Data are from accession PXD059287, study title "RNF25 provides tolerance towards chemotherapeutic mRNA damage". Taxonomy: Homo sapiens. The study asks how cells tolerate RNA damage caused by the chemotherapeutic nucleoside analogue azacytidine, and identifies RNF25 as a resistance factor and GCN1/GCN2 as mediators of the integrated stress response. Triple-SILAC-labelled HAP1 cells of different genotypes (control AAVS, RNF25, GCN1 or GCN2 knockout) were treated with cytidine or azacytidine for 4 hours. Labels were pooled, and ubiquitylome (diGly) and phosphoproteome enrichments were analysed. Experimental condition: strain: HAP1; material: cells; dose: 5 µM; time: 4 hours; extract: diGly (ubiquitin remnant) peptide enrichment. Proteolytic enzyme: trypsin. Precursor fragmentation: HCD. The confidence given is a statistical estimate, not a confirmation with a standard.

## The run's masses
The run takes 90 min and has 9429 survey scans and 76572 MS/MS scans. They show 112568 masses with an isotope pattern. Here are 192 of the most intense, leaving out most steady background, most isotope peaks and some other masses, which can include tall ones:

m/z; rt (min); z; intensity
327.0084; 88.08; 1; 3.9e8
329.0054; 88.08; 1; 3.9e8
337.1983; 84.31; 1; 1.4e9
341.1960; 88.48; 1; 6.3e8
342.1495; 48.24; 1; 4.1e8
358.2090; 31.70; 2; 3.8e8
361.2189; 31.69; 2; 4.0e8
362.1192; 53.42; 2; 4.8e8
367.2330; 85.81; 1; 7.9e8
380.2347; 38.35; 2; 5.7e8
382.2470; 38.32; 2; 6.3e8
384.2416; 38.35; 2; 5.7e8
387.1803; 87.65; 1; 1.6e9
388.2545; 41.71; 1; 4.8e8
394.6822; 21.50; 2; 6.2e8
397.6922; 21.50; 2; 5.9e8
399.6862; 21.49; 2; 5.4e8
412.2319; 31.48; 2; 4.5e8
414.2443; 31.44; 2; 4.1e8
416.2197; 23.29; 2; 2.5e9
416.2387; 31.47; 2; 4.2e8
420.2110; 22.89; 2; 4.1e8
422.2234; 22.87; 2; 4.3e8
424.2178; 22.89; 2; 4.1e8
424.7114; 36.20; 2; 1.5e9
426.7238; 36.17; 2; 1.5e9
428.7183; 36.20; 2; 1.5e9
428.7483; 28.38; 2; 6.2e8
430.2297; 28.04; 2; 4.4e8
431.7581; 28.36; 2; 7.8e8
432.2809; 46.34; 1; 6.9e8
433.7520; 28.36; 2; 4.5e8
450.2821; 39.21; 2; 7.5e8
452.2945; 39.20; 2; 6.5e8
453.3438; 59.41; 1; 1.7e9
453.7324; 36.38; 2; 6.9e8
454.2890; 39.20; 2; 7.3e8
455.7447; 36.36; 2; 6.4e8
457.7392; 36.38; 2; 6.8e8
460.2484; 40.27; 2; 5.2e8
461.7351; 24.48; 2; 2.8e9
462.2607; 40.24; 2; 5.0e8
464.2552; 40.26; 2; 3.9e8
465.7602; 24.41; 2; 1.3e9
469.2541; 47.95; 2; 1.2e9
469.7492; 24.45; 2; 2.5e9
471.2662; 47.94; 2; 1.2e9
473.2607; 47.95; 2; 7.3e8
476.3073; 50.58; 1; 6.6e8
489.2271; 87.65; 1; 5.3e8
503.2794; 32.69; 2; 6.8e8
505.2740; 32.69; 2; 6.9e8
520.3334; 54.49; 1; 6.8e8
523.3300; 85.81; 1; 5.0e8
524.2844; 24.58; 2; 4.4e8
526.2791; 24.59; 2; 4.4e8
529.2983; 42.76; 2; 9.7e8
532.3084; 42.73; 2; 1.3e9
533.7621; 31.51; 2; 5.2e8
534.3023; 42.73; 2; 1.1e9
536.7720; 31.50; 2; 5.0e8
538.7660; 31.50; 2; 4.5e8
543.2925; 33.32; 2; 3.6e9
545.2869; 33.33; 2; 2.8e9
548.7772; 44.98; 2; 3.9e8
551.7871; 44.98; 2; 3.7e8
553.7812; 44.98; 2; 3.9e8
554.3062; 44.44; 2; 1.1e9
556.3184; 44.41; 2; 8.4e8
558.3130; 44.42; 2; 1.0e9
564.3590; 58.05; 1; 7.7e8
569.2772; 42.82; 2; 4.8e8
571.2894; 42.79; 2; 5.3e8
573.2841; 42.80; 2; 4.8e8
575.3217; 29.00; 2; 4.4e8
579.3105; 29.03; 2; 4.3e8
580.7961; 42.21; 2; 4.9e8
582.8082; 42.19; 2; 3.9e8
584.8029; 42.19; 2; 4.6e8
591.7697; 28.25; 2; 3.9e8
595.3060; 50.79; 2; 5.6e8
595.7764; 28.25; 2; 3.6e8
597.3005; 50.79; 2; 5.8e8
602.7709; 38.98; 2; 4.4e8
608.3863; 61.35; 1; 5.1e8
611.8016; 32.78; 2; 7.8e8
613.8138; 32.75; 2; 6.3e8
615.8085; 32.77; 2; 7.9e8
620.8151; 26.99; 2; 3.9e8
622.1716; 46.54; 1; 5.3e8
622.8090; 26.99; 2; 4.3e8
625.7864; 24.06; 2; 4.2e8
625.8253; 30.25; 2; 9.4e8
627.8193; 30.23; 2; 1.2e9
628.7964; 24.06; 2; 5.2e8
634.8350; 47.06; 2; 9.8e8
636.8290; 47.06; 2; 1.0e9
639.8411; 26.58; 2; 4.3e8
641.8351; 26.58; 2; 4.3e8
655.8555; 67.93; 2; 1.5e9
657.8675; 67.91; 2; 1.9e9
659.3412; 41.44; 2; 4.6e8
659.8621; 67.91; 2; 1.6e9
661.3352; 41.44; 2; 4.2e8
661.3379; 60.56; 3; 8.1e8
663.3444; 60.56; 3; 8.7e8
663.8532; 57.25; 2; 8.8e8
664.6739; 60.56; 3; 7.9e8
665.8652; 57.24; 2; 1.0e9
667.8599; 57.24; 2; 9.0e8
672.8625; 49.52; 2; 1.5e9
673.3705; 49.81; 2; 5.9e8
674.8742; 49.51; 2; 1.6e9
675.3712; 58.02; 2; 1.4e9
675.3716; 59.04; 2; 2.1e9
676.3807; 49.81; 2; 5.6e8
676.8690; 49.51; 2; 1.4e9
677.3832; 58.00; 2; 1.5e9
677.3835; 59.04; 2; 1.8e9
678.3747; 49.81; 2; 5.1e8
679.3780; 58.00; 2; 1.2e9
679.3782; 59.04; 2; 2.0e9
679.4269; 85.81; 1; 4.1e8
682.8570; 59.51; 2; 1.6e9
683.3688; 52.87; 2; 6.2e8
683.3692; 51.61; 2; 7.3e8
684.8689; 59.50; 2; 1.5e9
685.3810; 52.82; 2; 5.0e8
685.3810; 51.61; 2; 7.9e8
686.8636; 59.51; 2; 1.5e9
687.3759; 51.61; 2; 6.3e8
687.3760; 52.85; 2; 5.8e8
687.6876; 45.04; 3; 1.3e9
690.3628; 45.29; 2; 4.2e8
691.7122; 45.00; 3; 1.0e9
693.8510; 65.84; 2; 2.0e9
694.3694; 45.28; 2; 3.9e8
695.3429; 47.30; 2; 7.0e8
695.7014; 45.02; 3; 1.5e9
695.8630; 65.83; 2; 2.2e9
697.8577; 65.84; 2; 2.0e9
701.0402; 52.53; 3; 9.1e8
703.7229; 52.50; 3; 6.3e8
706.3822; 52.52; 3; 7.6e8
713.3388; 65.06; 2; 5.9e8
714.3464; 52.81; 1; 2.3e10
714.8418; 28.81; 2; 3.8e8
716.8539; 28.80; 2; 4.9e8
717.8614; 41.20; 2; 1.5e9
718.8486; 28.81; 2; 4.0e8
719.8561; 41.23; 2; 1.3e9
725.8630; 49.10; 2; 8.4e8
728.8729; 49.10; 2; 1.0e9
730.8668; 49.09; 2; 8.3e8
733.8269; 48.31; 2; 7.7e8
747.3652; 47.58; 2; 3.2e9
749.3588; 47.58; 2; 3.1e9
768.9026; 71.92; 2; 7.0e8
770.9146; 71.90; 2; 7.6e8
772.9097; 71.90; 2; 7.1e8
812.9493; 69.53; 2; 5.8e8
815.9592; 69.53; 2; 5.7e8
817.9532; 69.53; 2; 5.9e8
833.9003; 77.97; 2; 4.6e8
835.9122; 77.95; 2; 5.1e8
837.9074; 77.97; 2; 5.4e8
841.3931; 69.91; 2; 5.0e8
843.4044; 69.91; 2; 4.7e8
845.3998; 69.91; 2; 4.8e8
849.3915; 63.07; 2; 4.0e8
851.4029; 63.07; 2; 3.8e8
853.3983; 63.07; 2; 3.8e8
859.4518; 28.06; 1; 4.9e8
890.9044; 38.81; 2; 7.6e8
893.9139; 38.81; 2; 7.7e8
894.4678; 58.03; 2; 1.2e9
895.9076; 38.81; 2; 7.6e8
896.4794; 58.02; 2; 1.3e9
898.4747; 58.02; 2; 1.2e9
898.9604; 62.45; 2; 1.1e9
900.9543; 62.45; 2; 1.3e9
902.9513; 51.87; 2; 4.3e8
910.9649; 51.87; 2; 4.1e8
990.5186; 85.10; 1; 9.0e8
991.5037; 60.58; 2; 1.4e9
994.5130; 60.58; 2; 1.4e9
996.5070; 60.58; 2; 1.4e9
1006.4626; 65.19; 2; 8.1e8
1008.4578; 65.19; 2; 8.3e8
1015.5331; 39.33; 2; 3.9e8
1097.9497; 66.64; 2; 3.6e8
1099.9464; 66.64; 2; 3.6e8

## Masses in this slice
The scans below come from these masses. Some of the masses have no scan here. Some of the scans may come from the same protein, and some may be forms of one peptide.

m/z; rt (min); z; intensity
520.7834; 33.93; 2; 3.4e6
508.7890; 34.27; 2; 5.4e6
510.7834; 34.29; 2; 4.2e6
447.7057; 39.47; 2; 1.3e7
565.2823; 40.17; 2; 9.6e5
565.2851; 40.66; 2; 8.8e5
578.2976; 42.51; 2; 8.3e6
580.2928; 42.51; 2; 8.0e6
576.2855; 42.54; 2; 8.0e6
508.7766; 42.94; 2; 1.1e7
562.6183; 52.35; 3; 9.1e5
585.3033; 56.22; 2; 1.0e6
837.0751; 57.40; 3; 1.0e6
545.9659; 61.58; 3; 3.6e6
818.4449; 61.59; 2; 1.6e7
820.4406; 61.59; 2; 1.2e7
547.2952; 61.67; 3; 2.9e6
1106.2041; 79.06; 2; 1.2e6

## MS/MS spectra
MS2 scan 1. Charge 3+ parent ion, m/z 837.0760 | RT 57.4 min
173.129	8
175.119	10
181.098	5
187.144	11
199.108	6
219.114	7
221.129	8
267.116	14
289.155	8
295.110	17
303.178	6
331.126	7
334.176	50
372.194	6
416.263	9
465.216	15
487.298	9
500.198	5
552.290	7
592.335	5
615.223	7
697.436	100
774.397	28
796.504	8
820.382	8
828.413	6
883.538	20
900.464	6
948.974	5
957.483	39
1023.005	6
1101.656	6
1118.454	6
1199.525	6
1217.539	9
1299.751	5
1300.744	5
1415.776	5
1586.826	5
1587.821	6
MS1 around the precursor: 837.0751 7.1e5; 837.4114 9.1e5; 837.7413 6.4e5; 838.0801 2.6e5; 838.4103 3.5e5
Candidate peptides:
1. AVYMMPTEGDDSSK(gg)SVPLALQR: secure
From: Ubiquitin carboxyl-terminal hydrolase 7 (USP7, Q93009)
Peak identities: 175.119 [y1+] | 181.098 [PT-H2O internal] | 199.108 [PT internal] | 267.116 [YM-CO internal] | 295.110 [YM internal] | 303.178 [y2+] | 334.176 [b3+] | 416.263 [y3+] | 465.216 [b4+] | 487.298 [y4+] | 500.198 [PTEGD internal] | 615.223 [PTEGDD internal] | 697.436 [y6+] | 796.504 [y7+] | 883.538 [y8+] | 948.974 [y17-NH3++] | 957.483 [y17++] | 1023.005 [y18++] | 1299.751 [y11+] | 1300.744 [y11+ 13C] | 1586.826 [y14+] | 1587.821 [y14+ 13C]

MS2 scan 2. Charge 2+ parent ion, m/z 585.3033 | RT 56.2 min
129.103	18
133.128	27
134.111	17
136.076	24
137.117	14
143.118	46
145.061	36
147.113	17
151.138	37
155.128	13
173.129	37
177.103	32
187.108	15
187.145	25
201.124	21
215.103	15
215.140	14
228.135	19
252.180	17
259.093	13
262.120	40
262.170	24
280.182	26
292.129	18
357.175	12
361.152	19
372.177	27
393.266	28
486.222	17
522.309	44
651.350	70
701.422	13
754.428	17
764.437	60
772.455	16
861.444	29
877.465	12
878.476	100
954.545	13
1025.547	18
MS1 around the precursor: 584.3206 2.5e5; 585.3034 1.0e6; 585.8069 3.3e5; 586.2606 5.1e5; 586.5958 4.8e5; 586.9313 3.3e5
Candidate peptides:
1. SGFNLEELEK(+4): secure
From: Guanine nucleotide-binding protein-like 3 (GNL3, Q9BVP2)
Peak identities: 133.128 [y1-H2O+] | 134.111 [y1-NH3+] | 145.061 [b2+] | 151.138 [y1+] | 228.135 [NL internal] | 259.093 [EE internal] | 262.120 [FN internal] | 262.170 [y2-H2O+] | 280.182 [y2+] | 292.129 [b3+] | 357.175 [NLE internal] | 372.177 [LEE internal] | 393.266 [y3+] | 486.222 [NLEE internal] | 522.309 [y4+] | 651.350 [y5+] | 764.437 [y6+] | 861.444 [y7-NH3+] | 878.476 [y7+] | 1025.547 [y8+]

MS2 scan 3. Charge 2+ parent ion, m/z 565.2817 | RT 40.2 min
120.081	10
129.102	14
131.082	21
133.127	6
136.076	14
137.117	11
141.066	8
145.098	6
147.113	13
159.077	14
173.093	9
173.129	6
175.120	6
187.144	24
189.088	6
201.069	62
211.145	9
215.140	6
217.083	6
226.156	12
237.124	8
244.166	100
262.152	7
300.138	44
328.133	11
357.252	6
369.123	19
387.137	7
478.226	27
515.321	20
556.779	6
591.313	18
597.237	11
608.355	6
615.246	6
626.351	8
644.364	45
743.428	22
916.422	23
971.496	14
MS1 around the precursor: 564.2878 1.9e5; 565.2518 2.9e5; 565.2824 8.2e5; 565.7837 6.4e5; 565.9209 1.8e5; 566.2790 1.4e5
Candidate peptides:
1. GTC[+125.0477]VEGTIPK: probable
From: Ubiquitin carboxyl-terminal hydrolase 7 (USP7, Q93009)
Peak identities: 129.102 [y1-H2O+] | 131.082 [a2+] | 141.066 [b2-H2O+] | 147.113 [y1+] | 159.077 [b2+] | 187.144 [TI-CO internal] | 211.145 [IP internal] | 215.140 [TI internal] | 226.156 [y2-H2O+] | 244.166 [y2+] | 300.138 [C[+125.0477]V-CO internal] | 328.133 [C[+125.0477]V internal] | 357.252 [y3+] | 369.123 [b3-H2O+] | 387.137 [b3+] | 515.321 [y5+] | 597.237 [b5-H2O+] | 615.246 [b5+] | 626.351 [y6-H2O+] | 644.364 [y6+] | 743.428 [y7+] | 971.496 [y8+]

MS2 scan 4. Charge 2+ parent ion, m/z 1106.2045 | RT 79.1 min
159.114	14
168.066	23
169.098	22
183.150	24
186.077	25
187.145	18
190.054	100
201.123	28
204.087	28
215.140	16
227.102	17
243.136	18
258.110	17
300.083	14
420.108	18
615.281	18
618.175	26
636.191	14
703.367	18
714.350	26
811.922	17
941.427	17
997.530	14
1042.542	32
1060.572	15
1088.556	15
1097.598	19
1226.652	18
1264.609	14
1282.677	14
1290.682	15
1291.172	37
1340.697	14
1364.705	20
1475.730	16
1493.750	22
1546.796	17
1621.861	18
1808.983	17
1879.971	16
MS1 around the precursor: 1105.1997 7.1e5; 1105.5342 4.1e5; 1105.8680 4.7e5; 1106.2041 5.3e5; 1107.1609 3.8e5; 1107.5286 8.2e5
Candidate peptides: none found

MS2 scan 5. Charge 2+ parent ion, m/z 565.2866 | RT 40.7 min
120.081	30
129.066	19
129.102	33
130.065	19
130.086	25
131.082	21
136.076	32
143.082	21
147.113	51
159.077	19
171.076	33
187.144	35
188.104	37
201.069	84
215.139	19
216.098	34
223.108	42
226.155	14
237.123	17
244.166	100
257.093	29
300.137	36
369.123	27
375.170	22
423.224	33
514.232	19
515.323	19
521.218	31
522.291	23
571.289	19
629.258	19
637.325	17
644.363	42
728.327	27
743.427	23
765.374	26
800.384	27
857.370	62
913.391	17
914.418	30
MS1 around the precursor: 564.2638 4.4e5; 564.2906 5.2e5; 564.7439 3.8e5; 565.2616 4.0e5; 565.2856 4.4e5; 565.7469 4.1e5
The same precursor as scan 3. The peaks in common include scan 3's b2+, y1+, y2+, y5+, y6+ and y7+.
Candidate peptides:
1. GTC[+125.0477]VEGTIPK: probable
From: Ubiquitin carboxyl-terminal hydrolase 7 (USP7, Q93009)
Peak identities: 129.102 [y1-H2O+] | 130.086 [y1-NH3+] | 131.082 [a2+] | 147.113 [y1+] | 159.077 [b2+] | 226.155 [y2-H2O+] | 244.166 [y2+] | 369.123 [b3-H2O+] | 515.323 [y5+] | 644.363 [y6+] | 743.427 [y7+]

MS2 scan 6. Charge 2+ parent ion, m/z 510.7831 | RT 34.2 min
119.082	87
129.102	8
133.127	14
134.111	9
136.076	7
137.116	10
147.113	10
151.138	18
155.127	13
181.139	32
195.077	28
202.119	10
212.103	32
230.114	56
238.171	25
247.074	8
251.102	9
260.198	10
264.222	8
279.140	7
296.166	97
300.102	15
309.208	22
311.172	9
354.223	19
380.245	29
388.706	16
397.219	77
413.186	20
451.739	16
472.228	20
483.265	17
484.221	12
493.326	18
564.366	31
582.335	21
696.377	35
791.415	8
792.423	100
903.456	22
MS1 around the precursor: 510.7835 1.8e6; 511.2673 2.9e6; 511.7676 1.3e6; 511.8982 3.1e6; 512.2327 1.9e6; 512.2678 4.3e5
Candidate peptides:
1. GGIPNVEGAAK(+8): secure
From: Guanine nucleotide-binding protein-like 3 (GNL3, Q9BVP2)
Peak identities: 137.116 [y1-H2O+] | 155.127 [y1+] | 354.223 [y4+] | 388.706 [y8-NH3++] | 397.219 [y8++] | 483.265 [y5+] | 582.335 [y6+] | 696.377 [y7+]

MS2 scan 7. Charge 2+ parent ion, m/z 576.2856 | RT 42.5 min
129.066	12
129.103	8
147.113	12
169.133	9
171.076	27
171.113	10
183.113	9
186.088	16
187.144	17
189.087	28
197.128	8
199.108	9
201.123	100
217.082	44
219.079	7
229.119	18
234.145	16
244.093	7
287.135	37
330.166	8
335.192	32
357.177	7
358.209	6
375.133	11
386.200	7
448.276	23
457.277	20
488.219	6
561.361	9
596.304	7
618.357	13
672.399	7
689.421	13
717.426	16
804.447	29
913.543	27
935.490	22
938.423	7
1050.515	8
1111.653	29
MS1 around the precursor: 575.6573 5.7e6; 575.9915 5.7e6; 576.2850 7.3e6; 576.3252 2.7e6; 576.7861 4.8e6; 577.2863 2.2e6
Candidate peptides:
1. TDMDQIITSK: secure
From: Protein Niban 2 (NIBAN2, Q96TA1)
Peak identities: 129.103 [y1-H2O+] | 147.113 [y1+] | 189.087 [a2+] | 217.082 [b2+] | 234.145 [y2+] | 335.192 [y3+] | 357.177 [DQI internal] | 375.133 [MDQ internal] | 448.276 [y4+] | 488.219 [MDQI internal] | 561.361 [y5+] | 672.399 [y6-NH3+] | 689.421 [y6+] | 804.447 [y7+] | 935.490 [y8+] | 1050.515 [y9+]

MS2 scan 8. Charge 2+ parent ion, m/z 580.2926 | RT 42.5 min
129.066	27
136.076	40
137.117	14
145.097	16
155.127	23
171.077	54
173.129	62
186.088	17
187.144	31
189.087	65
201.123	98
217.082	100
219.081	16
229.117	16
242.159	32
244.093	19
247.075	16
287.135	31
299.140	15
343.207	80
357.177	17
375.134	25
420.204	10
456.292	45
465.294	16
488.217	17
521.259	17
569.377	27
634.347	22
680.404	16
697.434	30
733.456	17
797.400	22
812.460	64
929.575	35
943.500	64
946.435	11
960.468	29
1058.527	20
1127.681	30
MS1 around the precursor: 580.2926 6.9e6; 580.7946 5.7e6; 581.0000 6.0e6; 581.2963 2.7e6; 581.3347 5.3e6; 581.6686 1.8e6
Against scan 7, this peptide measures about 8.01 Da heavier. Recurring here: scan 7's b2+. Shifted by that mass: that scan's y1+ to 155.127, y2+ to 242.159, y3+ to 343.207, y4+ to 456.292, y5+ to 569.377.
Candidate peptides:
1. TDMDQIITSK(+8): secure
From: Protein Niban 2 (NIBAN2, Q96TA1)
Peak identities: 137.117 [y1-H2O+] | 155.127 [y1+] | 189.087 [a2+] | 217.082 [b2+] | 219.081 [DM-CO internal] | 242.159 [y2+] | 244.093 [DQ internal] | 247.075 [DM internal] | 343.207 [y3+] | 357.177 [DQI internal] | 375.134 [MDQ internal] | 456.292 [y4+] | 488.217 [MDQI internal] | 521.259 [y9-NH3++] | 569.377 [y5+] | 680.404 [y6-NH3+] | 697.434 [y6+] | 812.460 [y7+] | 943.500 [y8+] | 1058.527 [y9+]

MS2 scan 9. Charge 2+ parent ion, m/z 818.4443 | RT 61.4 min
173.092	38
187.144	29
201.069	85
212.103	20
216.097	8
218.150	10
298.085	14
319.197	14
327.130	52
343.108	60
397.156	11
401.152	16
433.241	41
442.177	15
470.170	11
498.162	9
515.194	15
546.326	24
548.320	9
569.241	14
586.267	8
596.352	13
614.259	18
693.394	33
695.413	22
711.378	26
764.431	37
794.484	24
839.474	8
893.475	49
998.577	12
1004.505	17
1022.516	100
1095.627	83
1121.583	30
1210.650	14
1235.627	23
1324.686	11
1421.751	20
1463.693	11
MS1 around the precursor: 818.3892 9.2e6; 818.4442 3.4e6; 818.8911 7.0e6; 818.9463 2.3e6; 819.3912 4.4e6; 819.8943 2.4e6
Candidate peptides:
1. TIPNDPGFVVTLSNR(+6): secure
From: Ubiquitin carboxyl-terminal hydrolase 7 (USP7, Q93009)
Peak identities: 187.144 [a2+] | 327.130 [PND internal] | 548.320 [y10++] | 596.352 [y5+] | 695.413 [y6+] | 711.378 [y13++] | 794.484 [y7+] | 998.577 [y9+] | 1022.516 [b10-H2O+] | 1095.627 [y10+] | 1210.650 [y11+] | 1324.686 [y12+] | 1421.751 [y13+]

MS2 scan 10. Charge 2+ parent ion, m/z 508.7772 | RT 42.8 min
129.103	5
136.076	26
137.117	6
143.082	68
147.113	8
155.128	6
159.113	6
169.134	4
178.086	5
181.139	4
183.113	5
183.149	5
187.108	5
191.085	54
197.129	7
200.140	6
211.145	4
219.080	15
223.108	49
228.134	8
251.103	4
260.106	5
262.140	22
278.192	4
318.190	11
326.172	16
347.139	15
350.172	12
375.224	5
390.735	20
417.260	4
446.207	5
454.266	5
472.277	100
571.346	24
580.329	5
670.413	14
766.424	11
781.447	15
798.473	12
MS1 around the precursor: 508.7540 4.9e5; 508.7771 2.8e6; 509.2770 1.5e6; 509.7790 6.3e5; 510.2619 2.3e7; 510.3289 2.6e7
Candidate peptides:
1. SMQVVPLDK: secure
From: Guanine nucleotide-binding protein-like 3 (GNL3, Q9BVP2)
Peak identities: 129.103 [y1-H2O+] | 147.113 [y1+] | 169.134 [VP-CO internal] | 183.149 [PL-CO internal] | 191.085 [a2+] | 197.129 [VP internal] | 200.140 [QV-CO internal] | 211.145 [PL internal] | 219.080 [b2+] | 228.134 [QV internal] | 260.106 [MQ internal] | 262.140 [y2+] | 326.172 [PLD internal] | 347.139 [b3+] | 375.224 [y3+] | 390.735 [y7-H2O++] | 446.207 [b4+] | 454.266 [y4-H2O+] | 472.277 [y4+] | 571.346 [y5+] | 670.413 [y6+] | 781.447 [y7-NH3+] | 798.473 [y7+]

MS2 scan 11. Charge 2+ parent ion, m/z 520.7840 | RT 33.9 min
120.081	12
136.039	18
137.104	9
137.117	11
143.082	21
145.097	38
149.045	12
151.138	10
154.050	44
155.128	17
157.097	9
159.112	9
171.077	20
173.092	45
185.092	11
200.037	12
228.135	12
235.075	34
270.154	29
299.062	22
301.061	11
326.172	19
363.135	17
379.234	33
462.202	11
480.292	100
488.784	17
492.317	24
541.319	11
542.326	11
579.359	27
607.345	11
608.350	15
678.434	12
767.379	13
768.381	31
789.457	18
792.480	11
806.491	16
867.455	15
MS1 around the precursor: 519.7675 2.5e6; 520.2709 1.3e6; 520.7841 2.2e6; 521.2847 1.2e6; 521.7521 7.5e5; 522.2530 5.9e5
Candidate peptides:
1. SM(ox)QVVPLDK(+8): secure
From: Guanine nucleotide-binding protein-like 3 (GNL3, Q9BVP2)
Peak identities: 137.117 [y1-H2O+] | 155.128 [y1+] | 171.077 [b2-CH4SO+] | 235.075 [b2+] | 270.154 [y2+] | 326.172 [PLD internal] | 363.135 [b3+] | 462.202 [b4+] | 480.292 [y4+] | 488.784 [prec-CH4SO++] | 579.359 [y5+] | 678.434 [y6+] | 789.457 [y7-NH3+] | 806.491 [y7+]

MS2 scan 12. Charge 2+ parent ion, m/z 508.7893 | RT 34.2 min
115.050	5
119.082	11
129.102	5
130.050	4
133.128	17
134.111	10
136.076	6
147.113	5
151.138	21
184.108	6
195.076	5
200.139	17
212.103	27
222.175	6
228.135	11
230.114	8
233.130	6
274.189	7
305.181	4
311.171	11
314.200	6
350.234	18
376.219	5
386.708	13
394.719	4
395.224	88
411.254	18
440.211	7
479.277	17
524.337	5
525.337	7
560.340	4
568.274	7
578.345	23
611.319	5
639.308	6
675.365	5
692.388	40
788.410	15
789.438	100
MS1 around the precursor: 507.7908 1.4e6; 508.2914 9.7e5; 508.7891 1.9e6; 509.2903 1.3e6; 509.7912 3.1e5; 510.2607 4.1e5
Compared with scan 6, the neutral mass is about 3.99 Da lighter. Moved by the same mass: scan 6's y1+ to 151.138, y4+ to 350.234, y5+ to 479.277, y6+ to 578.345, y7+ to 692.388.
Candidate peptides:
1. GGIPNVEGAAK(+4): secure
From: Guanine nucleotide-binding protein-like 3 (GNL3, Q9BVP2)
Peak identities: 115.050 [b2+] | 133.128 [y1-H2O+] | 134.111 [y1-NH3+] | 151.138 [y1+] | 184.108 [PN-CO internal] | 200.139 [a3+] | 212.103 [PN internal] | 222.175 [y2+] | 228.135 [b3+] | 311.171 [PNV internal] | 350.234 [y4+] | 386.708 [y8-NH3++] | 395.224 [y8++] | 440.211 [PNVE internal] | 479.277 [y5+] | 560.340 [y6-H2O+] | 568.274 [PNVEGA internal] | 578.345 [y6+] | 675.365 [y7-NH3+] | 692.388 [y7+] | 789.438 [y8+]

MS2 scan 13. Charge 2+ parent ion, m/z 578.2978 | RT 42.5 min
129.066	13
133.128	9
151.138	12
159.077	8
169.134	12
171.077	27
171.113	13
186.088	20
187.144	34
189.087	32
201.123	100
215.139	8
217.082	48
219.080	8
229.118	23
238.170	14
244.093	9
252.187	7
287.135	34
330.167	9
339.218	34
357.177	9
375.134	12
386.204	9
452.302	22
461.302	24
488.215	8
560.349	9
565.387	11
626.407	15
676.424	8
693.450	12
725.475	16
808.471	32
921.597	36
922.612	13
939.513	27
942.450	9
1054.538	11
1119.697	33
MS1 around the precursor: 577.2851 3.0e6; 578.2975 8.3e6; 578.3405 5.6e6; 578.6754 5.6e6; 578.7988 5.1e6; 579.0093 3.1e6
Against scan 7, the neutral mass is about 4.02 Da heavier. Shared peaks include that scan's b2+. Moved by the same mass: that scan's y1+ to 151.138, y2+ to 238.170, y3+ to 339.218, y4+ to 452.302, y5+ to 565.387.
Candidate peptides:
1. TDMDQIITSK(+4): secure
From: Protein Niban 2 (NIBAN2, Q96TA1)
Peak identities: 133.128 [y1-H2O+] | 151.138 [y1+] | 189.087 [a2+] | 217.082 [b2+] | 238.170 [y2+] | 339.218 [y3+] | 357.177 [DQI internal] | 375.134 [MDQ internal] | 452.302 [y4+] | 488.215 [MDQI internal] | 565.387 [y5+] | 676.424 [y6-NH3+] | 693.450 [y6+] | 808.471 [y7+] | 939.513 [y8+] | 1054.538 [y9+]

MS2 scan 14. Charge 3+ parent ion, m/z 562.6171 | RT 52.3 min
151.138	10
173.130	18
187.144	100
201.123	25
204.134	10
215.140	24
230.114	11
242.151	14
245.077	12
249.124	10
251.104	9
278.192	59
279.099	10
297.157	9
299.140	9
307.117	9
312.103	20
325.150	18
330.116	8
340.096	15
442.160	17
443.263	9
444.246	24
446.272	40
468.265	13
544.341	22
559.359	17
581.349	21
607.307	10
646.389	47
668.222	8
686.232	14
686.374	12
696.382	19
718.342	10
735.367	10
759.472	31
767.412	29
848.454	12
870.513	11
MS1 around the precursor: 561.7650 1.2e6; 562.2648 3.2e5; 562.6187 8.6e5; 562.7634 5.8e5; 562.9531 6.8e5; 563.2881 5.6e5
Candidate peptides:
1. EDYYDIQLSIK(gg)GK: probable
From: Ubiquitin carboxyl-terminal hydrolase 7 (USP7, Q93009)
Peak identities: 204.134 [y2+] | 245.077 [b2+] | 442.160 [DYY internal] | 443.263 [SIK(gg) internal] | 446.272 [y3+] | 559.359 [y4+] | 646.389 [y5+] | 668.222 [b5-H2O+] | 686.232 [b5+] | 759.472 [y6+] | 870.513 [y7-NH3+]

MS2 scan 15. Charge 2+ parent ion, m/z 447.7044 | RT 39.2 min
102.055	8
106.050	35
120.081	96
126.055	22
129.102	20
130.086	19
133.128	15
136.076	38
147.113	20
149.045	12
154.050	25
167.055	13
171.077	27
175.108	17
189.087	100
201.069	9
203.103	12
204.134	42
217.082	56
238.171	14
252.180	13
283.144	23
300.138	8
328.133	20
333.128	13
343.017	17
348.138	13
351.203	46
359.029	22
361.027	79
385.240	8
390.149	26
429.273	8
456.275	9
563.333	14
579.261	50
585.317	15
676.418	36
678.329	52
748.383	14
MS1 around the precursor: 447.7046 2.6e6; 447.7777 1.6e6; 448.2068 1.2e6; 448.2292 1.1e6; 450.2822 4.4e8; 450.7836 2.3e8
Candidate peptides:
1. SEVC[+125.0477]FGK: probable
From: Guanine nucleotide-binding protein-like 3 (GNL3, Q9BVP2)
Peak identities: 102.055 [Imm-E] | 120.081 [Imm-F] | 129.102 [y1-H2O+] | 130.086 [y1-NH3+] | 147.113 [y1+] | 189.087 [a2+] | 204.134 [y2+] | 217.082 [b2+] | 300.138 [VC[+125.0477]-CO internal] | 328.133 [VC[+125.0477] internal] | 351.203 [y3+] | 579.261 [y4+] | 678.329 [y5+]

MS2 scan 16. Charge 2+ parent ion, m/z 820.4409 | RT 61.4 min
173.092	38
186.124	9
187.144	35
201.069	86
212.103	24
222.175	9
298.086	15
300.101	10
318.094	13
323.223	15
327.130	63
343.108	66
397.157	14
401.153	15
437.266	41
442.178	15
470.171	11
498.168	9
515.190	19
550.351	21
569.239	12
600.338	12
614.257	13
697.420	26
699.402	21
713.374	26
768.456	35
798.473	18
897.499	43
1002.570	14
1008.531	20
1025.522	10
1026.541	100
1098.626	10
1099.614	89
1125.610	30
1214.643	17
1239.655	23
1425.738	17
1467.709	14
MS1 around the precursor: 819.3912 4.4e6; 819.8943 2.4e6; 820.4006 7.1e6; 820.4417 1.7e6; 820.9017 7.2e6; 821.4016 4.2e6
Relative to scan 9, this peptide measures about 3.99 Da heavier. Moved by the same mass: scan 9's y5+ to 600.338, y6+ to 699.402, y7+ to 798.473, y9+ to 1002.570, y10+ to 1099.614.
Candidate peptides:
1. TIPNDPGFVVTLSNR(+10): secure
From: Ubiquitin carboxyl-terminal hydrolase 7 (USP7, Q93009)
Peak identities: 187.144 [a2+] | 327.130 [PND internal] | 600.338 [y5+] | 699.402 [y6+] | 713.374 [y13++] | 798.473 [y7+] | 1002.570 [y9+] | 1099.614 [y10+] | 1214.643 [y11+] | 1425.738 [y13+]

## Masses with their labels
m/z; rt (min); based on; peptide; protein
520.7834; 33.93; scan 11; SM(ox)QVVPLDK(+8); GNL3
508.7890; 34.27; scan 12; GGIPNVEGAAK(+4); GNL3
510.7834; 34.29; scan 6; GGIPNVEGAAK(+8); GNL3
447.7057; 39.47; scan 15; SEVC[+125.0477]FGK; GNL3
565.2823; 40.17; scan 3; GTC[+125.0477]VEGTIPK; USP7
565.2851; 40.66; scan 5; GTC[+125.0477]VEGTIPK; USP7
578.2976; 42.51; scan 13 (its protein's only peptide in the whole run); TDMDQIITSK(+4); NIBAN2 (rests on one peptide)
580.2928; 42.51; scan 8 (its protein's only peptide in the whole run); TDMDQIITSK(+8); NIBAN2 (rests on one peptide)
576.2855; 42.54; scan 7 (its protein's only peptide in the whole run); TDMDQIITSK; NIBAN2 (rests on one peptide)
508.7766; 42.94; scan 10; SMQVVPLDK; GNL3
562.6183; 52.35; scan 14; EDYYDIQLSIK(gg)GK; USP7
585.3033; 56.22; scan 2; SGFNLEELEK(+4); GNL3
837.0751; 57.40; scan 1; AVYMMPTEGDDSSK(gg)SVPLALQR; USP7
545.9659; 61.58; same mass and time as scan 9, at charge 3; TIPNDPGFVVTLSNR(+6); USP7
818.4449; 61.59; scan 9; TIPNDPGFVVTLSNR(+6); USP7
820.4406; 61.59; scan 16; TIPNDPGFVVTLSNR(+10); USP7
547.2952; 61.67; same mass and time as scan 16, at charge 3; TIPNDPGFVVTLSNR(+10); USP7
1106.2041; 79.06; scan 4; unassigned; -

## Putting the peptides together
- Scans 1, 3, 5, 9, 14 and 16: 4 peptides of Ubiquitin carboxyl-terminal hydrolase 7 (USP7, Q93009). These scans cover residues 241-262, 313-322, 345-357 and 802-816 of its 1102 residues.
- Scans 2, 6, 10, 11, 12 and 15: 4 peptides of Guanine nucleotide-binding protein-like 3 (GNL3, Q9BVP2). These scans cover residues 231-237, 291-299, 378-388 and 425-434 of its 549 residues.